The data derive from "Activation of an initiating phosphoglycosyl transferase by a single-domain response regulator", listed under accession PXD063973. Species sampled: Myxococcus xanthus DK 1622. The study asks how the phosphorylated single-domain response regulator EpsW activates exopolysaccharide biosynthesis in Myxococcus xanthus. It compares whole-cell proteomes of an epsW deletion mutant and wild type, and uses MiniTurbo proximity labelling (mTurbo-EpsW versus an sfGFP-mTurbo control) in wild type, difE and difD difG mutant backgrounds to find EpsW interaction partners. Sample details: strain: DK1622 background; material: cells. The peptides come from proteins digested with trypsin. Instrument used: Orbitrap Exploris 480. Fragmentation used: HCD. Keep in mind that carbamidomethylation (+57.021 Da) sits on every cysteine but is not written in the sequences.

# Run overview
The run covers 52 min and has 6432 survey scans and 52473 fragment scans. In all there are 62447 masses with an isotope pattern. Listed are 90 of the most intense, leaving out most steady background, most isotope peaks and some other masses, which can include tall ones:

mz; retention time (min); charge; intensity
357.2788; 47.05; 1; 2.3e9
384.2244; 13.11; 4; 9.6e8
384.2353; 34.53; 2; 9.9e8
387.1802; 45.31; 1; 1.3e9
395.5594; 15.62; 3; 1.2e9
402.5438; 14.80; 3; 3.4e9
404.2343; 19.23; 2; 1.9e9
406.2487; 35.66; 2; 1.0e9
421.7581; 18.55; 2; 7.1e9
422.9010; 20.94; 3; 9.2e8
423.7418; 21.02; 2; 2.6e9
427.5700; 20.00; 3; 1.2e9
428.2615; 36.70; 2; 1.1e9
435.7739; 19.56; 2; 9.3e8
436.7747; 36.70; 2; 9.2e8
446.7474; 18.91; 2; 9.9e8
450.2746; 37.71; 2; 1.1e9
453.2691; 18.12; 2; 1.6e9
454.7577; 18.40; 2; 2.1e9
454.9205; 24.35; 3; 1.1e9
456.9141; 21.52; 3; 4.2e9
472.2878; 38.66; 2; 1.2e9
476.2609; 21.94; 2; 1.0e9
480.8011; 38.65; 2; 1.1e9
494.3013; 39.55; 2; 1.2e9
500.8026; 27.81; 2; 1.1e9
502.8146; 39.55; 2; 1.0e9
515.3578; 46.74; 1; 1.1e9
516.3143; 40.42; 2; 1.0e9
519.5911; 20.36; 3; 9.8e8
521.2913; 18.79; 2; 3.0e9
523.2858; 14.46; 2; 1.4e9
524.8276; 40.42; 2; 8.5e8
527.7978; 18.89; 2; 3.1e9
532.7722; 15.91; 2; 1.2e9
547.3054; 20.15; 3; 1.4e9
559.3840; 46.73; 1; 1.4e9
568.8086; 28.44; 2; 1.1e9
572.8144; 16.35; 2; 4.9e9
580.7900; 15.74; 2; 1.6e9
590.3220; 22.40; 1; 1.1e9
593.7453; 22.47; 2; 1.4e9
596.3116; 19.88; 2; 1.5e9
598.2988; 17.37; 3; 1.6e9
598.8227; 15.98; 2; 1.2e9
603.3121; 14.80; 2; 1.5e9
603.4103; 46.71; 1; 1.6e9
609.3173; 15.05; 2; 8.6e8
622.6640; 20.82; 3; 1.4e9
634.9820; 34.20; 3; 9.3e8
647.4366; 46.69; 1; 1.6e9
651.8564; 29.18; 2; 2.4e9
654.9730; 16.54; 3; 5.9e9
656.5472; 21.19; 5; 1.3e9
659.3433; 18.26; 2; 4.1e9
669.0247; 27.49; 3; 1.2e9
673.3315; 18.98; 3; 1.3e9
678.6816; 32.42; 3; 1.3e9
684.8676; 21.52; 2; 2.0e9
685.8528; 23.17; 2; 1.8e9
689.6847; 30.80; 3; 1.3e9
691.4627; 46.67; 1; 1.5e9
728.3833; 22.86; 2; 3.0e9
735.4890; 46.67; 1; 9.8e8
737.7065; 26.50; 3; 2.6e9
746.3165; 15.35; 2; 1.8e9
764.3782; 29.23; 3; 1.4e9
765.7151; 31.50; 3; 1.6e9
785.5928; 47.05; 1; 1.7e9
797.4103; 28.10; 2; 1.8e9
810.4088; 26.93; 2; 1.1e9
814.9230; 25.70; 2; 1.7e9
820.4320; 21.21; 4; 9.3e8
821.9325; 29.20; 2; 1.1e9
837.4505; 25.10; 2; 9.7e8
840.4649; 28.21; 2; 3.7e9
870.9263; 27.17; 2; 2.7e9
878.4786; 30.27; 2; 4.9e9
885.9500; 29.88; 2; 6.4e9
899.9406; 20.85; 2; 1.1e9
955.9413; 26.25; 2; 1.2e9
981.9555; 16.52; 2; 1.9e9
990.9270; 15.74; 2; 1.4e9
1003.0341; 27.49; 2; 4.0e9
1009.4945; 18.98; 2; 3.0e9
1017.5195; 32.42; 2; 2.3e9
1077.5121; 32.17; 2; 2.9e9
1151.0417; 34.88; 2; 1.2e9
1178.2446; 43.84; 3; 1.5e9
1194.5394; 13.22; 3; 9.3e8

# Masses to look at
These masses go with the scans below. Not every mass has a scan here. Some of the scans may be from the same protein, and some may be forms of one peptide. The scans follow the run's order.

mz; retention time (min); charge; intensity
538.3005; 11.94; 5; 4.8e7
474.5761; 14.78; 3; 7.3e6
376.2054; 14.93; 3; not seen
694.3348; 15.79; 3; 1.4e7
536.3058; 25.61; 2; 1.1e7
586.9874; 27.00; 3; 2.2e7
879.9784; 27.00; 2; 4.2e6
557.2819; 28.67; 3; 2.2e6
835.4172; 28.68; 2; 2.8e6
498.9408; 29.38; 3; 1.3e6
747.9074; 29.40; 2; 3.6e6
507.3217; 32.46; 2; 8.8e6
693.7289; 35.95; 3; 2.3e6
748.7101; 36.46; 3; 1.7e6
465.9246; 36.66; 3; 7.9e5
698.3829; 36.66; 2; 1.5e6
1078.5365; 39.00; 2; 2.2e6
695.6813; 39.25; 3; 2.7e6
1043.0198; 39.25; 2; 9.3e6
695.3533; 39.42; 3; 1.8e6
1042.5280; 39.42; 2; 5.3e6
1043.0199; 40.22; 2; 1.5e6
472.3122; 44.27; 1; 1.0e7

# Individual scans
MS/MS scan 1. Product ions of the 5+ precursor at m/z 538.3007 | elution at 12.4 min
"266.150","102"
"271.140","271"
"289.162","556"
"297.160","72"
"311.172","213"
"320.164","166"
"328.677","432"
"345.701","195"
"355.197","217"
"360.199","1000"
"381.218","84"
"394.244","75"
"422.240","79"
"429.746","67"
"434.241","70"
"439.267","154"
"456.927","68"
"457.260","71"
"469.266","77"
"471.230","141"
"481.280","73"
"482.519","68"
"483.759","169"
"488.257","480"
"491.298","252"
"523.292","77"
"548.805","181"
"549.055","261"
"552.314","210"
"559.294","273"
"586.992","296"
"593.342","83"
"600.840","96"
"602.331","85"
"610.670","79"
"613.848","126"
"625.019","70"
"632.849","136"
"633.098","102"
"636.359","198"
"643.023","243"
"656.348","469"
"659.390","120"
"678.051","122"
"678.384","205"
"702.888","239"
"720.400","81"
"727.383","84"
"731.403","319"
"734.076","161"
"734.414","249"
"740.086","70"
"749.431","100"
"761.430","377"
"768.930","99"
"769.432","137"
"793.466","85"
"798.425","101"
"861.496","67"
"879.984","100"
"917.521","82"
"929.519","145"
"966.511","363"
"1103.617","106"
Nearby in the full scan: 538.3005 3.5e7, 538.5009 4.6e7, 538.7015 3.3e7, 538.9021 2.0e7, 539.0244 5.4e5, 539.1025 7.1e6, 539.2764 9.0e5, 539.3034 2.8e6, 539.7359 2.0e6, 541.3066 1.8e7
Fragment annotation: none made
Putative peptide: no peptide assigned

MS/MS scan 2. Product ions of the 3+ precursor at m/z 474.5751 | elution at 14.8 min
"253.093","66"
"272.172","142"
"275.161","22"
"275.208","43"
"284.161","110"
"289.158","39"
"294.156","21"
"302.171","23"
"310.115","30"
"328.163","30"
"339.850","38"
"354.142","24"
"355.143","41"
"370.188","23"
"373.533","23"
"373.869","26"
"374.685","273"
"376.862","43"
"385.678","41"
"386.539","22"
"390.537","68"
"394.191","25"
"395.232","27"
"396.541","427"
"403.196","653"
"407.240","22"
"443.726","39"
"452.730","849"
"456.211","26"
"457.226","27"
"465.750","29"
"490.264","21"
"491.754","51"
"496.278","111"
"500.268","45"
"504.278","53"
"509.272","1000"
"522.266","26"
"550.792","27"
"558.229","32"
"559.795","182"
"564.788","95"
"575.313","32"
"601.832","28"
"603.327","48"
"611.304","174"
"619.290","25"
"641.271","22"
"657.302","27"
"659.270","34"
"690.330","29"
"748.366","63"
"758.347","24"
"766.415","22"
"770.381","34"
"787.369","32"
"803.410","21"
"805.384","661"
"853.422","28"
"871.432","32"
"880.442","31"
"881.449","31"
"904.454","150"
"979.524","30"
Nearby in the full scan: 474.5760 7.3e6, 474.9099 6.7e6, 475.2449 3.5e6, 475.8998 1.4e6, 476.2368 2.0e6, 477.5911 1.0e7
Fragment annotation: none made
Putative peptide: unknown

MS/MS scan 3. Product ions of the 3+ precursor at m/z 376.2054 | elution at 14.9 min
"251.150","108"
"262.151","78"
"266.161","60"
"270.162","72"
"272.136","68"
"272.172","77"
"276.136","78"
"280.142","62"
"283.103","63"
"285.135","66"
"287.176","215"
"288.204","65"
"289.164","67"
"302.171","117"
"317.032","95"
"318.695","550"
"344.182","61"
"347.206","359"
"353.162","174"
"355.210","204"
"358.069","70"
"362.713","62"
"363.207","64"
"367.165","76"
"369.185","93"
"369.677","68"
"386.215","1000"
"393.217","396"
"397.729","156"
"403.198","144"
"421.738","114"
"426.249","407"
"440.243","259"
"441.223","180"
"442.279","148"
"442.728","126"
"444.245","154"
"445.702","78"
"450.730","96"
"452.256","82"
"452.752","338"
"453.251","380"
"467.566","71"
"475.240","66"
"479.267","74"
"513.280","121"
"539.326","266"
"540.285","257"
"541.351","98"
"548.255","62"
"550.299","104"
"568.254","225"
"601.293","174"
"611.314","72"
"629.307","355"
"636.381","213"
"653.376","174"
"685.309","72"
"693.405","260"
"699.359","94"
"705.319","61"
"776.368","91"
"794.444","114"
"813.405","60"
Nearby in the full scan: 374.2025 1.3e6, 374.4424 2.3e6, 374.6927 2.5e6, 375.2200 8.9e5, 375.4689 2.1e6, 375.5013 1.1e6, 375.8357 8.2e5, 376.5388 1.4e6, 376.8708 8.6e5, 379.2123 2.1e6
Fragment annotation:
mz,ion
355.21,y3 +HAK
426.25,y4 +A
539.33,y5 +L
636.38,y6 +P
318.70,y6++
693.41,y7 +G
347.21,y7++
794.44,y8 +T
397.73,y8++
452.75,y9-H2O++
453.25,y9-NH3++
280.14,internal-AHA
Putative peptide: GFQTGPLAHAK
ID confidence: confident

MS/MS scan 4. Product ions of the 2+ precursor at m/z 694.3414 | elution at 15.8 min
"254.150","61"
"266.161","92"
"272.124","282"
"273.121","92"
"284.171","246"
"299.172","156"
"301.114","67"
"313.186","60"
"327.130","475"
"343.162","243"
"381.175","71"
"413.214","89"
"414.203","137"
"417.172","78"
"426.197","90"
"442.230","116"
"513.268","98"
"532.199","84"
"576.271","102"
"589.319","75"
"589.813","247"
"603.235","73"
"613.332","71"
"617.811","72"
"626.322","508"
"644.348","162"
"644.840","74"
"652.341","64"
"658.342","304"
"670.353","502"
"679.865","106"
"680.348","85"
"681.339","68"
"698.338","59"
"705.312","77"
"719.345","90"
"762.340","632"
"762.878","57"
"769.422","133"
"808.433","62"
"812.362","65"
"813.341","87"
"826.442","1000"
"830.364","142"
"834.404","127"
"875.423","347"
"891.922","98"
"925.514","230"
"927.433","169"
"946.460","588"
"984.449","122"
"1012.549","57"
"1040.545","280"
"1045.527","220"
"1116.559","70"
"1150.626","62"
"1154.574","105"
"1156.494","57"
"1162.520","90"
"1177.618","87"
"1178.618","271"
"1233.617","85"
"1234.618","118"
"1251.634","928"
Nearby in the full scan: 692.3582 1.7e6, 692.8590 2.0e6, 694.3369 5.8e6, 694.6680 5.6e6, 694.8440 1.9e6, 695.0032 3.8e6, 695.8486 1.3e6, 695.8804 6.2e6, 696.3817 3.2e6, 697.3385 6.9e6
Fragment annotation:
mz,ion
576.27,y5
705.31,y6 +E
762.34,y7 +G
875.42,y8 +L
946.46,y9 +A
1045.53,y10 +V
1116.56,y11 +A
272.12,b3 +AEA
343.16,b4 +A
442.23,b5 +V
513.27,b6 +A
313.19,internal-AAVA
Putative peptide: AEAAVALGESQDAR
ID confidence: confident
Likely co-fragmented peptide: INADGSSGQPNDVGVGSIEHK (3+, m/z 694.33): y2 284.17, b3 299.17, y3 413.21, y5 613.33, y6 670.35, y7 769.42, y8 826.44, b9 830.36, y9 925.51, y10 1040.55, y11 1154.57, b12 1156.49, y12 1251.63

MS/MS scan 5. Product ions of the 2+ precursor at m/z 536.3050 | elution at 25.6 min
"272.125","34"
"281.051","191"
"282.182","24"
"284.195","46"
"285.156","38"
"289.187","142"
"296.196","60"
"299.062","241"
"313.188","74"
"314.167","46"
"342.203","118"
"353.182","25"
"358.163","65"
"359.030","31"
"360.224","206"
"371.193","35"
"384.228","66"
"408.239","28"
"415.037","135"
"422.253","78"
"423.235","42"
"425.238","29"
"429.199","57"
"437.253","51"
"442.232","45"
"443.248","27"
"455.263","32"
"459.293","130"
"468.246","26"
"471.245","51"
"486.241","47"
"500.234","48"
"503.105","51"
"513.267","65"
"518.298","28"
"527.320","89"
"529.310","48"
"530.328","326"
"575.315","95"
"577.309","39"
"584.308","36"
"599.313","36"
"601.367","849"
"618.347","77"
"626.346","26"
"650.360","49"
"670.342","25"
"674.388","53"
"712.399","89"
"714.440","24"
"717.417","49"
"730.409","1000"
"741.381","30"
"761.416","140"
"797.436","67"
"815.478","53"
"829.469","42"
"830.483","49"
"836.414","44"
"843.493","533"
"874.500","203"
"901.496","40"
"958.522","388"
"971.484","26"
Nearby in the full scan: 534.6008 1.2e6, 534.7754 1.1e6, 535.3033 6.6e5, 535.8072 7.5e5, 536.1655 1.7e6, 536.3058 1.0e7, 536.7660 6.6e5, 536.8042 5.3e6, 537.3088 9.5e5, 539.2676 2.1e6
Fragment annotation:
mz,ion
289.19,y3 +AAK
360.22,y4 +A
459.29,y5 +V
530.33,y6 +A
601.37,y7 +A
730.41,y8 +E
843.49,y9 +I
422.25,y9++
958.52,y10 +D
342.20,b3 +LDI
471.25,b4 +E
443.25,a4
272.13,internal-EAA
313.19,internal-AAVA
358.16,internal-DIE
371.19,internal-EAAV
429.20,internal-DIEA
Putative peptide: LDIEAAVAAAK
ID confidence: confident

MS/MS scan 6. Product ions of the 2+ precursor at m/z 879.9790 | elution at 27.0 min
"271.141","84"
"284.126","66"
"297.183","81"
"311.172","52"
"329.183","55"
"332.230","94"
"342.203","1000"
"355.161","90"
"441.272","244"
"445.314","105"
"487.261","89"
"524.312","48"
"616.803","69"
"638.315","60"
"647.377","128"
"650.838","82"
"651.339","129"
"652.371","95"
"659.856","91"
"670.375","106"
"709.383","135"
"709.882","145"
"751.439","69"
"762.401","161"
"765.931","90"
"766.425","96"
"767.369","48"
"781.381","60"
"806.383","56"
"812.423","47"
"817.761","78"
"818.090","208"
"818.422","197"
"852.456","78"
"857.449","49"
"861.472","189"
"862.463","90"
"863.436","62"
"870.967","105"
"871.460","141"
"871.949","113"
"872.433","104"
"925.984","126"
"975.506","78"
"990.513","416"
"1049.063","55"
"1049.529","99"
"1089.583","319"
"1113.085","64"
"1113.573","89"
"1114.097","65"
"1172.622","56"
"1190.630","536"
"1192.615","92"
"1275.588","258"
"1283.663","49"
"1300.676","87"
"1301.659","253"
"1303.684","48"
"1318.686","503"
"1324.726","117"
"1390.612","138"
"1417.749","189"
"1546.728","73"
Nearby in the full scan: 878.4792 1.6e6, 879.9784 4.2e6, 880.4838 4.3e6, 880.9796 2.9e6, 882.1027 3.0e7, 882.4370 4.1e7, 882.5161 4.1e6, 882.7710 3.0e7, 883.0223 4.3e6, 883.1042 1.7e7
Fragment annotation:
mz,ion
332.23,y3 +KGK
445.31,y4 +L
647.38,y6 +SD
762.40,y7 +D
861.47,y8 +V
990.51,y9 +E
1089.58,y10 +V
1190.63,y11 +T
1318.69,y12 +Q
1417.75,y13 +V
709.38,y13++
765.93,y14++ +L
342.20,b3 +DLL
441.27,b4 +V
670.38,b6 +QT
1172.62,y11-H2O
1300.68,y12-H2O
1301.66,y12-NH3
650.84,y12-H2O++
651.34,y12-NH3++
652.37,b6-H2O
751.44,b7-H2O
870.97,prec-H2O++
871.46,prec-NH3++
311.17,internal-VQT-H2O
329.18,internal-VQT
709.88,y13++ iso1
Putative peptide: DLLVQTVEVDSDLKGK
ID confidence: confident

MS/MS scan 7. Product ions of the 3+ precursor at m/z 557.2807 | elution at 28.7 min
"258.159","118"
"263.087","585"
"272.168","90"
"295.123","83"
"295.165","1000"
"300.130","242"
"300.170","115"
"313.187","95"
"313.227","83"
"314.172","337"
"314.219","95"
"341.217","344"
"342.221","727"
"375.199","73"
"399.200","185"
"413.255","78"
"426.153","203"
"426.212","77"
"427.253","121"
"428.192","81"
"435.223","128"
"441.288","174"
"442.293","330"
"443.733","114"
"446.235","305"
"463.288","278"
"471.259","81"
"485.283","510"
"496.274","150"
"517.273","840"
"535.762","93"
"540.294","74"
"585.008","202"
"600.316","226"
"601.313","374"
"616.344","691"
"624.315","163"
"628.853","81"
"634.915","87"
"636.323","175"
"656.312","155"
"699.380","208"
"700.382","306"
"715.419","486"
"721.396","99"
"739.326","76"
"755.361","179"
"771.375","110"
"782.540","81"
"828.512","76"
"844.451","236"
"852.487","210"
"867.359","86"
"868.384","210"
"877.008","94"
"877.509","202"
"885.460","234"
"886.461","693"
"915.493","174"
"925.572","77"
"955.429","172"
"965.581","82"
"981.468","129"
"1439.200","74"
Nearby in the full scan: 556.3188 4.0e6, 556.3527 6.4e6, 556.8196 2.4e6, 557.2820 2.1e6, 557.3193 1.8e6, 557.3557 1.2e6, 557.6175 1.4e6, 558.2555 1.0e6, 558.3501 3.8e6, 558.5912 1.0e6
Fragment annotation:
mz,ion
375.20,y3 +EAR
446.24,y4 +A
517.27,y5 +A
616.34,y6 +V
715.42,y7 +V
844.45,y8 +E
915.49,y9 +A
636.32,y13++
300.13,b3 +NAN
399.20,b4 +V
624.32,b7 +PGA
755.36,b8 +M
955.43,b10 +AE
341.22,internal-VVAA
Putative peptide: NANVPGAMAEVVAAEAR
ID confidence: confident
Likely co-fragmented peptide: ILWVDPVNR (2+, m/z 556.32): b3 413.26, y4 485.28, y6 699.38, y7 885.46

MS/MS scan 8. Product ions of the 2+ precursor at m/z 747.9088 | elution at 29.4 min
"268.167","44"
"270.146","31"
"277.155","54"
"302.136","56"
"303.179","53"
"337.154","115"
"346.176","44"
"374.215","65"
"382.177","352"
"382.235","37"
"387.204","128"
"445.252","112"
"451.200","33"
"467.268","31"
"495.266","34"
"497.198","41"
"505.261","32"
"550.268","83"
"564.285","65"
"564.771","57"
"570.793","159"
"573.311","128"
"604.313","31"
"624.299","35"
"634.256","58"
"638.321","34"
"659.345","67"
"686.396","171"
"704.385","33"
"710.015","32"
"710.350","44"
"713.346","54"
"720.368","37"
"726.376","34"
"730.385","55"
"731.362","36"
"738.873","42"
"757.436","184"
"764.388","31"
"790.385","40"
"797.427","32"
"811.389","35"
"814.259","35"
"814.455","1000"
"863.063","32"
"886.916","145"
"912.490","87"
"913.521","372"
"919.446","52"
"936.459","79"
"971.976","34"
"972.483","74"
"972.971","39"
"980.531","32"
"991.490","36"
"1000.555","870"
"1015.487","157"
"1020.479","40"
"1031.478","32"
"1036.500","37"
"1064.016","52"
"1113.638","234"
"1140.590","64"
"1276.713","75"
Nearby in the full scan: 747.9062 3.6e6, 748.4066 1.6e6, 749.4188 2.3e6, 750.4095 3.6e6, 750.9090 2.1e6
Fragment annotation:
mz,ion
303.18,y2 +QR
374.22,y3 +A
445.25,y4 +A
573.31,y5 +Q
686.40,y6 +L
757.44,y7 +A
814.46,y8 +G
913.52,y9 +V
1000.56,y10 +S
1113.64,y11 +L
1276.71,y12 +Y
382.18,b3 +FAY
495.27,b4 +L
797.43,y8-NH3
564.29,b5-H2O
720.37,b7-H2O
467.27,a4
277.16,internal-YL
Putative peptide: FAYLSVGALQAAQR
ID confidence: confident

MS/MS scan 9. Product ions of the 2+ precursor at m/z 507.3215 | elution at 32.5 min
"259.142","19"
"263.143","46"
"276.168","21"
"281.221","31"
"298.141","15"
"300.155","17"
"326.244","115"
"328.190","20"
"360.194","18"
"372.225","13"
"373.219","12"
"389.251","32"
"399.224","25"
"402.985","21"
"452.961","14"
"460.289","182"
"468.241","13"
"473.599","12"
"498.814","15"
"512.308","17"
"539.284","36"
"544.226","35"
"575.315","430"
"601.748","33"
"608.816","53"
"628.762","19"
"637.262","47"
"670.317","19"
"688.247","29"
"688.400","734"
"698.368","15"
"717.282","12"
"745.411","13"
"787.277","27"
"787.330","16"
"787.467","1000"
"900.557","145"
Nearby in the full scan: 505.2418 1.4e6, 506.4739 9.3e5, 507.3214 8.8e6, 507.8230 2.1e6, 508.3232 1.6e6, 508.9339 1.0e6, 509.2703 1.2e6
Fragment annotation:
mz,ion
276.17,y2 +TR
389.25,y3 +L
460.29,y4 +A
575.32,y5 +D
688.40,y6 +L
787.47,y7 +V
900.56,y8 +L
326.24,b3 +LLV
259.14,y2-NH3
372.23,y3-NH3
498.81,prec-NH3++
300.16,internal-LDA
328.19,internal-VLD
399.22,internal-VLDA
Putative peptide: LLVLDALTR
ID confidence: confident

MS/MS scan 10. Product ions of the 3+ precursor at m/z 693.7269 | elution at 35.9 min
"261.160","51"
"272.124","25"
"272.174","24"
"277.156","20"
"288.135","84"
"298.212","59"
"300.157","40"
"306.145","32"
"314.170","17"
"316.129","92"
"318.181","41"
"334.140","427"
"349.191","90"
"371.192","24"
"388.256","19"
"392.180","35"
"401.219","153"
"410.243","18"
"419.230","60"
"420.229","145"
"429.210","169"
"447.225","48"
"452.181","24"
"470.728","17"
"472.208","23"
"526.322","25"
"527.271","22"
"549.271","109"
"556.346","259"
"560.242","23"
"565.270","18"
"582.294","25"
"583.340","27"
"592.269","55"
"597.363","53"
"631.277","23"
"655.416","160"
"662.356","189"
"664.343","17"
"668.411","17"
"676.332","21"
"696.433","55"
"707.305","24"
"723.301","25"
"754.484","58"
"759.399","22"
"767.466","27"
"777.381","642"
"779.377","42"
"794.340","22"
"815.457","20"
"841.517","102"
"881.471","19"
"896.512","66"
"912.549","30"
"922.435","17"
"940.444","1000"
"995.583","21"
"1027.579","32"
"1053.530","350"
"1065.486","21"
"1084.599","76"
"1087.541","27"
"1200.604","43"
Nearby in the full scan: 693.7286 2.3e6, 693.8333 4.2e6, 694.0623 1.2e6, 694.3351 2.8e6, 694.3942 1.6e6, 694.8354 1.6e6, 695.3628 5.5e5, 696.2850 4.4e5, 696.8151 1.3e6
Fragment annotation:
mz,ion
388.26,y3 +LQK
556.35,y5 +PA
655.42,y6 +V
754.48,y7 +V
841.52,y8 +S
912.55,y9 +A
1027.58,y10 +D
1084.60,y11 +G
298.21,b3 +LLA
526.32,b5 +VE
597.36,b6 +A
696.43,b7 +V
767.47,b8 +A
896.51,b9 +E
995.58,b10 +V
583.34,y12-H2O++
Putative peptide: LLAVEAVAEVGDASVVPALQK
ID confidence: confident
Likely co-fragmented peptide: EGFLYDLEAMAK (2+, m/z 693.83): b3 334.14, y3 349.19, y4 420.23, b4 447.23, y5 549.27, y6 662.36, y7 777.38, y8 940.44, y9 1053.53, y10 1200.60

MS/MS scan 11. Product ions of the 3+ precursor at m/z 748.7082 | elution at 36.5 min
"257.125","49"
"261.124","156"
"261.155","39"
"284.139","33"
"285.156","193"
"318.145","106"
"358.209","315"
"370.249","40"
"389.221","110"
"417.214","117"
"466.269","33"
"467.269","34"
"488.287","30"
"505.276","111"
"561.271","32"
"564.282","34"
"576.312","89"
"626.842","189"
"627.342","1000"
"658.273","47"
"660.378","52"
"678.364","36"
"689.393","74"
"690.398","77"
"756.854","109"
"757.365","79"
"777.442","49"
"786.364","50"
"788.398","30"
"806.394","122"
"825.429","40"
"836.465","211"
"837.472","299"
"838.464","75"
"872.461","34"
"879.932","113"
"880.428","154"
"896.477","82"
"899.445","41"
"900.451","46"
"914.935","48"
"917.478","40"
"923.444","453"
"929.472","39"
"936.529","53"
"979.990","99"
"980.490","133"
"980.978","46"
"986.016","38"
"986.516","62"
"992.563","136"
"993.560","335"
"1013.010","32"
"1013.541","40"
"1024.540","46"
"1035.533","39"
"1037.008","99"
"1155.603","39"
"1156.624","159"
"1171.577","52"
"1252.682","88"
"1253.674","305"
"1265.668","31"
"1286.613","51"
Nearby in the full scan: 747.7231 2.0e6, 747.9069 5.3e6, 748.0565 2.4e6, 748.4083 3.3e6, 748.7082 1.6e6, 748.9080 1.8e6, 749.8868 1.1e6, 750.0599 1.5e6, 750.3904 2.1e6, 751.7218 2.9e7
Fragment annotation: none made
Putative peptide: unknown
Seems to contain ions of: IEPYGVFLAFPGGK (2+, m/z 747.90): y3 261.16, y4 358.21, y5 505.28, y6 576.31, y8 836.47

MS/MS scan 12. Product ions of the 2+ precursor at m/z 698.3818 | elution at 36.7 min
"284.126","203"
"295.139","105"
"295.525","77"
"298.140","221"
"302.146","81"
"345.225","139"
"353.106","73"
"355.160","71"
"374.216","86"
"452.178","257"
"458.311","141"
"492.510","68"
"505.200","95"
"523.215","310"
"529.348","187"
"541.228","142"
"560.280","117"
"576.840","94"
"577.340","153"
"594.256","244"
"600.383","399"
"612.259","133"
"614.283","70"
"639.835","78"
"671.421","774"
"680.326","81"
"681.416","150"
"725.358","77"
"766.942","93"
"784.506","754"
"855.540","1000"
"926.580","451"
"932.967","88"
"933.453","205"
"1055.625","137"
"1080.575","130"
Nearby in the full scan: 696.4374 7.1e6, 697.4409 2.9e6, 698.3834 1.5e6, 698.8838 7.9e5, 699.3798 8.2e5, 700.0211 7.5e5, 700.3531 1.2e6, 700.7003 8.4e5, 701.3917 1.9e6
Fragment annotation:
mz,ion
345.23,y3 +LGR
458.31,y4 +L
529.35,y5 +A
600.38,y6 +A
671.42,y7 +A
784.51,y8 +L
855.54,y9 +A
926.58,y10 +A
1055.63,y11 +E
576.84,y12++ +P
541.23,b6
612.26,b7 +A
725.36,b8 +L
452.18,b5-H2O
523.22,b6-H2O
594.26,b7-H2O
284.13,internal-GPE
298.14,internal-PEA
355.16,internal-GPEA
Putative peptide: EGGPEAALAAALLGR
ID confidence: confident

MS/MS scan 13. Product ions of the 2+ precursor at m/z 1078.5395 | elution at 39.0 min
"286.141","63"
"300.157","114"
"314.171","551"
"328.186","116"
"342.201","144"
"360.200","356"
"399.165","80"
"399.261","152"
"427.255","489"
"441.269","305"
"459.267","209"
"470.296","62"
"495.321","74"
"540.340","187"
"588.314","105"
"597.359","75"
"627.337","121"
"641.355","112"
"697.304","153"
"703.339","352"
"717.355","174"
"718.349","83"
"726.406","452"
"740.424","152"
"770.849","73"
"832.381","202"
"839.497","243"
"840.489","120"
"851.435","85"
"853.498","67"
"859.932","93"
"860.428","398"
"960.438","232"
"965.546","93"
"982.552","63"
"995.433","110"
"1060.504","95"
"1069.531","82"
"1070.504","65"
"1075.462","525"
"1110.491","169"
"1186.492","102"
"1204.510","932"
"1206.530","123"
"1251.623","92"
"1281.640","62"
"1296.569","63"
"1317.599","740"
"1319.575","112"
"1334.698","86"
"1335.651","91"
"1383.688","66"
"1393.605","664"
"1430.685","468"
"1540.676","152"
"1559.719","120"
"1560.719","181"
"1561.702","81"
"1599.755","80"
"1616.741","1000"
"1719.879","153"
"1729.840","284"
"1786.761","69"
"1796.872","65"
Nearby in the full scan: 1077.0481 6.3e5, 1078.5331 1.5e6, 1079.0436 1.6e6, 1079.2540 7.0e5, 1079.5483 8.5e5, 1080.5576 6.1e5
Fragment annotation:
mz,ion
360.20,y3 +QGR
459.27,y4 +V
588.31,y5 +E
717.36,y6 +E
832.38,y7 +D
960.44,y8 +Q
1075.46,y9 +D
1204.51,y10 +E
1317.60,y11 +L
1430.69,y12 +L
1559.72,y13 +E
1616.74,y14 +G
1729.84,y15 +L
314.17,b3 +VVD
427.26,b4 +L
540.34,b5 +L
597.36,b6 +G
726.41,b7 +E
839.50,b8 +L
1796.87,b16
1186.49,y10-H2O
399.26,a4
1069.53,prec-H2O++
300.16,internal-LGE
328.19,internal-VDL
342.20,internal-DLL
441.27,internal-VDLL
1560.72,y13 iso1
Putative peptide: VVDLLGELLEDQDEEVQGR
ID confidence: confident

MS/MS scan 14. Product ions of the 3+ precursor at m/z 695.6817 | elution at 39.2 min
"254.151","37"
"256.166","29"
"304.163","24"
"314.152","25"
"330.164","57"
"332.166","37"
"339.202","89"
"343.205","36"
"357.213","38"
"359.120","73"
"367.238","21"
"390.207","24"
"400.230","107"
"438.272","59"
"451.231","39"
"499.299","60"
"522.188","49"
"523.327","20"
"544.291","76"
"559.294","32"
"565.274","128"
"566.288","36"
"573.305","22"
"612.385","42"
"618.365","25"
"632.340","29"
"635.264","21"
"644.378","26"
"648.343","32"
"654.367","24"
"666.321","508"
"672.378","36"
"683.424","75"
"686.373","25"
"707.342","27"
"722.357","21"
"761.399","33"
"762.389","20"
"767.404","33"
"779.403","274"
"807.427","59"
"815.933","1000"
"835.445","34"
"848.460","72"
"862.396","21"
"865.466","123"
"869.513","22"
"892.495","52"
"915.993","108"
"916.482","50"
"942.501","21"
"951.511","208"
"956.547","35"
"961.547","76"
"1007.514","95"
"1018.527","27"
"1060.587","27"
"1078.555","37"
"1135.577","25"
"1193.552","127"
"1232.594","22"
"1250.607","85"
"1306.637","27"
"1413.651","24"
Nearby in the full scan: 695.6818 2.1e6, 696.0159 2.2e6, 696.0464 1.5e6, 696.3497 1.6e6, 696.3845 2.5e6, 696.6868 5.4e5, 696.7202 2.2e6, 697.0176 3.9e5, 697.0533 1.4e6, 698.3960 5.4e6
Fragment annotation:
mz,ion
304.16,y2 +ER
451.23,y3 +F
565.27,y4 +N
666.32,y5 +T
779.40,y6 +L
390.21,y6++
892.50,y7 +L
1007.51,y8 +D
1078.56,y9 +A
1135.58,y10 +G
1250.61,y11 +N(deam)
1413.65,y12 +Y
707.34,y12++
332.17,b3 +IMS
559.29,b6 +LGG
672.38,b7 +L
835.45,b8 +Y
1193.55,b12
1306.64,b13 +L
761.40,y6-H2O
762.39,y6-NH3
1232.59,y11-H2O
314.15,b3-H2O
654.37,b7-H2O
644.38,a7
359.12,internal-N(deam)GAD
Putative peptide: IMSLGGLYN(deam)GADLLTNFER
ID confidence: confident

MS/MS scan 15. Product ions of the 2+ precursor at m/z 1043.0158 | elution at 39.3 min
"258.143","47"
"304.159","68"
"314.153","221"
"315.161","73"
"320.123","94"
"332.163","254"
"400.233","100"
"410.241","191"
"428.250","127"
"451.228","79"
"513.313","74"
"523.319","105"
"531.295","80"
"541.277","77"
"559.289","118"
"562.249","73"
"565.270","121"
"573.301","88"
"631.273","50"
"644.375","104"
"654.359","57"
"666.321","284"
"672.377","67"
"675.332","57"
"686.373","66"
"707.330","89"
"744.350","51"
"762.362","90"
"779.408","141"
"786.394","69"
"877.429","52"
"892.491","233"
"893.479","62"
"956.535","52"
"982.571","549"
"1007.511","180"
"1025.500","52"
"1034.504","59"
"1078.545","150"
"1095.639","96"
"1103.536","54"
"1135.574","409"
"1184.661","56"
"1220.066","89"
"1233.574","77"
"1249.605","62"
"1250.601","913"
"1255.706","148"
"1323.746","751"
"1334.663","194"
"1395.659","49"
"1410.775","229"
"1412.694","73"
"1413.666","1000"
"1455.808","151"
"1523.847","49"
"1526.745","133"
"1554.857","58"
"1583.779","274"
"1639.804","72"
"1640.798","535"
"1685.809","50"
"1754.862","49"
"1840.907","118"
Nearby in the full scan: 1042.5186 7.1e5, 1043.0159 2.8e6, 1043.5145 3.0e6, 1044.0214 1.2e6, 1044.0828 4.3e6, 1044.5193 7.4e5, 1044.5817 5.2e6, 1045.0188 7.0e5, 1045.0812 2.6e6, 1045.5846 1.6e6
The same neutral mass as scan 14, at another charge and at about the same time. Shared peaks include scan 14's y5, y6, y7, y8, y10, y11, y12 and y12++.
Fragment annotation:
mz,ion
304.16,y2 +ER
451.23,y3 +F
565.27,y4 +N
666.32,y5 +T
779.41,y6 +L
892.49,y7 +L
1007.51,y8 +D
1135.57,y10 +GA
1250.60,y11 +N(deam)
1413.67,y12 +Y
707.33,y12++
1526.75,y13 +L
1583.78,y14 +G
1640.80,y15 +G
877.43,y16++ +L
1840.91,y17 +S
332.16,b3 +IMS
559.29,b6 +LGG
672.38,b7 +L
1078.55,b11
1233.57,y11-NH3
1395.66,y12-H2O
314.15,b3-H2O
541.28,b6-H2O
654.36,b7-H2O
531.30,a6
1034.50,prec-NH3++
258.14,internal-SLG
Putative peptide: IMSLGGLYN(deam)GADLLTNFER
ID confidence: confident

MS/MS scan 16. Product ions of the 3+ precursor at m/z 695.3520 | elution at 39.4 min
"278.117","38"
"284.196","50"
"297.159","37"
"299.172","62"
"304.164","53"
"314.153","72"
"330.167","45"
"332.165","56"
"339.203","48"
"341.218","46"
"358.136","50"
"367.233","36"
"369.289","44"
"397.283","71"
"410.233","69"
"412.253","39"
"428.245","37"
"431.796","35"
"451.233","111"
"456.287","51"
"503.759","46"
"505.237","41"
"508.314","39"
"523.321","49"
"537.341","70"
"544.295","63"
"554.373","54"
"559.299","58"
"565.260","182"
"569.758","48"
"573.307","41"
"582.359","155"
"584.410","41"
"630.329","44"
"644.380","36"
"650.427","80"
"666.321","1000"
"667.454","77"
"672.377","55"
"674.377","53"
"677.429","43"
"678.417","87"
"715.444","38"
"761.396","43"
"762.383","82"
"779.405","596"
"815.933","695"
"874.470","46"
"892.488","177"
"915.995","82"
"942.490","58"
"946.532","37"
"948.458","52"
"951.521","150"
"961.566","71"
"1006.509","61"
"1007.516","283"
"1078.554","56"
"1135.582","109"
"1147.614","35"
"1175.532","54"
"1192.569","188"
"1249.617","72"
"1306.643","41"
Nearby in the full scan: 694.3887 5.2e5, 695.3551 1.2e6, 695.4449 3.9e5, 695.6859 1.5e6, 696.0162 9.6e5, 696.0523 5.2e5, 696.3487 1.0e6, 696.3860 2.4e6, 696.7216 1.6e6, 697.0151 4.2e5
Relative to scan 15, the neutral mass is about 0.98 Da lighter. Shared peaks include scan 15's b7, y2, y3, y5, y6, y7, y8 and y10. Moved by the same mass: that scan's y11 to 1249.62.
Fragment annotation:
mz,ion
304.16,y2 +ER
451.23,y3 +F
666.32,y5 +TN
779.41,y6 +L
892.49,y7 +L
1007.52,y8 +D
1078.55,y9 +A
1135.58,y10 +G
1249.62,y11 +N
332.17,b3 +IMS
559.30,b6 +LGG
672.38,b7 +L
1006.51,b10 +YNG
1192.57,b12 +AD
761.40,y6-H2O
762.38,y6-NH3
874.47,y7-H2O
314.15,b3-H2O
1175.53,b12-NH3
644.38,a7
341.22,internal-LGGL
358.14,internal-NGAD
Putative peptide: IMSLGGLYNGADLLTNFER
ID confidence: confident

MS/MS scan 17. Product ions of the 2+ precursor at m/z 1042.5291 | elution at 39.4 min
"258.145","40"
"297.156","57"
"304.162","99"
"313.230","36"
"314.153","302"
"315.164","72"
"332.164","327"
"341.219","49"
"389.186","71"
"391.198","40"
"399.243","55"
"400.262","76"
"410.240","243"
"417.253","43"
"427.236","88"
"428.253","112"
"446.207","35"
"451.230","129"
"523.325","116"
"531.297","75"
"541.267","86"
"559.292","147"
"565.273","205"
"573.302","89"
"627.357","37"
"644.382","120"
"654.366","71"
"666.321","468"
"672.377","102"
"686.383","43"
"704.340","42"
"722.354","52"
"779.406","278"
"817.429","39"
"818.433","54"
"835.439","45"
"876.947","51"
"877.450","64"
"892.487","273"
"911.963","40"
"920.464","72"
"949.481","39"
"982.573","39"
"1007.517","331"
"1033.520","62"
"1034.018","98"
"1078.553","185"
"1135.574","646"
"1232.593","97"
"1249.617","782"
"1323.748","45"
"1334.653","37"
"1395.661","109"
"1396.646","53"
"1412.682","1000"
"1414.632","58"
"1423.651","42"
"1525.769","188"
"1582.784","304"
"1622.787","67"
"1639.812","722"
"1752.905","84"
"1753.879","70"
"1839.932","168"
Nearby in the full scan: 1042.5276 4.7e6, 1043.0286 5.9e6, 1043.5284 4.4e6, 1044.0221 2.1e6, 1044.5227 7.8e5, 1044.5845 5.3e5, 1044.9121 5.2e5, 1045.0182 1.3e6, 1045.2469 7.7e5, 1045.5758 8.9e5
The same neutral mass as scan 16, in a different charge state and at about the same time. Recurring here: that scan's y3, y5, y6, y7, y8, y9, y10 and y11.
Fragment annotation:
mz,ion
304.16,y2 +ER
451.23,y3 +F
565.27,y4 +N
666.32,y5 +T
779.41,y6 +L
892.49,y7 +L
1007.52,y8 +D
1078.55,y9 +A
1135.57,y10 +G
1249.62,y11 +N
1412.68,y12 +Y
1525.77,y13 +L
1582.78,y14 +G
1639.81,y15 +G
1752.91,y16 +L
876.95,y16++
1839.93,y17 +S
920.46,y17++
332.16,b3 +IMS
559.29,b6 +LGG
672.38,b7 +L
835.44,b8 +Y
949.48,b9 +N
1232.59,y11-NH3
1395.66,y12-NH3
1622.79,y15-NH3
314.15,b3-H2O
427.24,b4-H2O
654.37,b7-H2O
817.43,b8-H2O
531.30,a6
644.38,a7
1033.52,prec-H2O++
1034.02,prec-NH3++
258.15,internal-SLG
315.16,internal-SLGG
341.22,internal-LGGL
389.19,internal-MSLG
391.20,internal-LYN
877.45,y16++ iso1
Putative peptide: IMSLGGLYNGADLLTNFER
ID confidence: confident

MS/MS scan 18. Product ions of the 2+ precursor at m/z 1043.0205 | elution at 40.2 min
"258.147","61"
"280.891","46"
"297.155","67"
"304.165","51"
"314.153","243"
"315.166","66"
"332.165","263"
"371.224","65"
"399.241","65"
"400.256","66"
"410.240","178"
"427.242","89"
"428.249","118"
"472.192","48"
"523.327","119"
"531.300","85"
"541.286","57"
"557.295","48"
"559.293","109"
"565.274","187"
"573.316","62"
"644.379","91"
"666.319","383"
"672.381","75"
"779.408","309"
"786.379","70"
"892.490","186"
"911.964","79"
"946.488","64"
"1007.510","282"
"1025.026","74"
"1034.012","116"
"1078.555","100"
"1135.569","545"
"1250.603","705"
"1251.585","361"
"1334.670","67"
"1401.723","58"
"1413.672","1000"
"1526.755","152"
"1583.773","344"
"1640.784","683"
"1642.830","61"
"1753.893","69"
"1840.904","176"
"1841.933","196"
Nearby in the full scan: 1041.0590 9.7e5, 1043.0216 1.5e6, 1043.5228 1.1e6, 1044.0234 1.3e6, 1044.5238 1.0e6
Same neutral mass as scan 14, at another charge. Shared peaks include that scan's y5, y6, y7, y8, y9, y10, y11 and y12.
Fragment annotation:
mz,ion
304.17,y2 +ER
565.27,y4 +NF
666.32,y5 +T
779.41,y6 +L
892.49,y7 +L
1007.51,y8 +D
1078.56,y9 +A
1135.57,y10 +G
1250.60,y11 +N(deam)
1413.67,y12 +Y
1526.76,y13 +L
1583.77,y14 +G
1640.78,y15 +G
1753.89,y16 +L
1840.90,y17 +S
332.17,b3 +IMS
559.29,b6 +LGG
672.38,b7 +L
911.96,y17-H2O++
314.15,b3-H2O
427.24,b4-H2O
541.29,b6-H2O
1401.72,b14-H2O
531.30,a6
644.38,a7
1034.01,prec-H2O++
258.15,internal-SLG
315.17,internal-SLGG
Putative peptide: IMSLGGLYN(deam)GADLLTNFER
ID confidence: confident

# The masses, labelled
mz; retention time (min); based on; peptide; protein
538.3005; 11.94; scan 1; unassigned; -
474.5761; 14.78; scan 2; unassigned; -
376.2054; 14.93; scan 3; GFQTGPLAHAK; glgA
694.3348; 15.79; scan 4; AEAAVALGESQDAR; PBS lyase HEAT-like repeat protein (Q1D5Q3)
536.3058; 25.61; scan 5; LDIEAAVAAAK; Peptidase, S8A (Subtilisin) subfamily (Q1DEK2)
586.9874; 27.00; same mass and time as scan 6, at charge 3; DLLVQTVEVDSDLKGK; Peptidase, S8A (Subtilisin) subfamily (Q1DEK2)
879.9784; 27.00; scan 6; DLLVQTVEVDSDLKGK; Peptidase, S8A (Subtilisin) subfamily (Q1DEK2)
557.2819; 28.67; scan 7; NANVPGAMAEVVAAEAR; PBS lyase HEAT-like repeat protein (Q1D5Q3)
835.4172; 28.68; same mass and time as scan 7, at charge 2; NANVPGAMAEVVAAEAR; PBS lyase HEAT-like repeat protein (Q1D5Q3)
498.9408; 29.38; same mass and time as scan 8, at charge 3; FAYLSVGALQAAQR; glgA
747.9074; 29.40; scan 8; FAYLSVGALQAAQR; glgA
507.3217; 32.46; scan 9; LLVLDALTR; PBS lyase HEAT-like repeat protein (Q1D5Q3)
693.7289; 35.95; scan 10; LLAVEAVAEVGDASVVPALQK; PBS lyase HEAT-like repeat protein (Q1D5Q3)
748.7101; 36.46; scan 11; unassigned; -
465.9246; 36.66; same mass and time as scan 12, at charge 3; EGGPEAALAAALLGR; PBS lyase HEAT-like repeat protein (Q1D5Q3)
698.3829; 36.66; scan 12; EGGPEAALAAALLGR; PBS lyase HEAT-like repeat protein (Q1D5Q3)
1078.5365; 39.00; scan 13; VVDLLGELLEDQDEEVQGR; PBS lyase HEAT-like repeat protein (Q1D5Q3)
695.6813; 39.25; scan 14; IMSLGGLYN(deam)GADLLTNFER; Peptidase, S8A (Subtilisin) subfamily (Q1DEK2)
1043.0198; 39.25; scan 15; IMSLGGLYN(deam)GADLLTNFER; Peptidase, S8A (Subtilisin) subfamily (Q1DEK2)
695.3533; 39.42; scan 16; IMSLGGLYNGADLLTNFER; Peptidase, S8A (Subtilisin) subfamily (Q1DEK2)
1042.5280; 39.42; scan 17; IMSLGGLYNGADLLTNFER; Peptidase, S8A (Subtilisin) subfamily (Q1DEK2)
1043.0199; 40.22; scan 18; IMSLGGLYN(deam)GADLLTNFER; Peptidase, S8A (Subtilisin) subfamily (Q1DEK2)
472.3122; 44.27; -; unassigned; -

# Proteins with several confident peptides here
- Scans 3 and 8: 2 peptides of Glycogen synthase (glgA, Q1DCS0). These scans cover residues 114-127 and 152-162 of its 477 residues.
- Scans 4, 7, 9, 10, 12 and 13: 6 peptides of PBS lyase HEAT-like repeat protein (MXAN_3838, Q1D5Q3). These scans cover residues 69-101, 139-155, 359-379, 564-572 and 590-604 of its 706 residues.
- Scans 5, 6, 14, 15, 16, 17 and 18: 3 peptides of Peptidase, S8A (Subtilisin) subfamily (MXAN_0653, Q1DEK2). These scans cover residues 396-414, 567-582 and 589-599 of its 611 residues.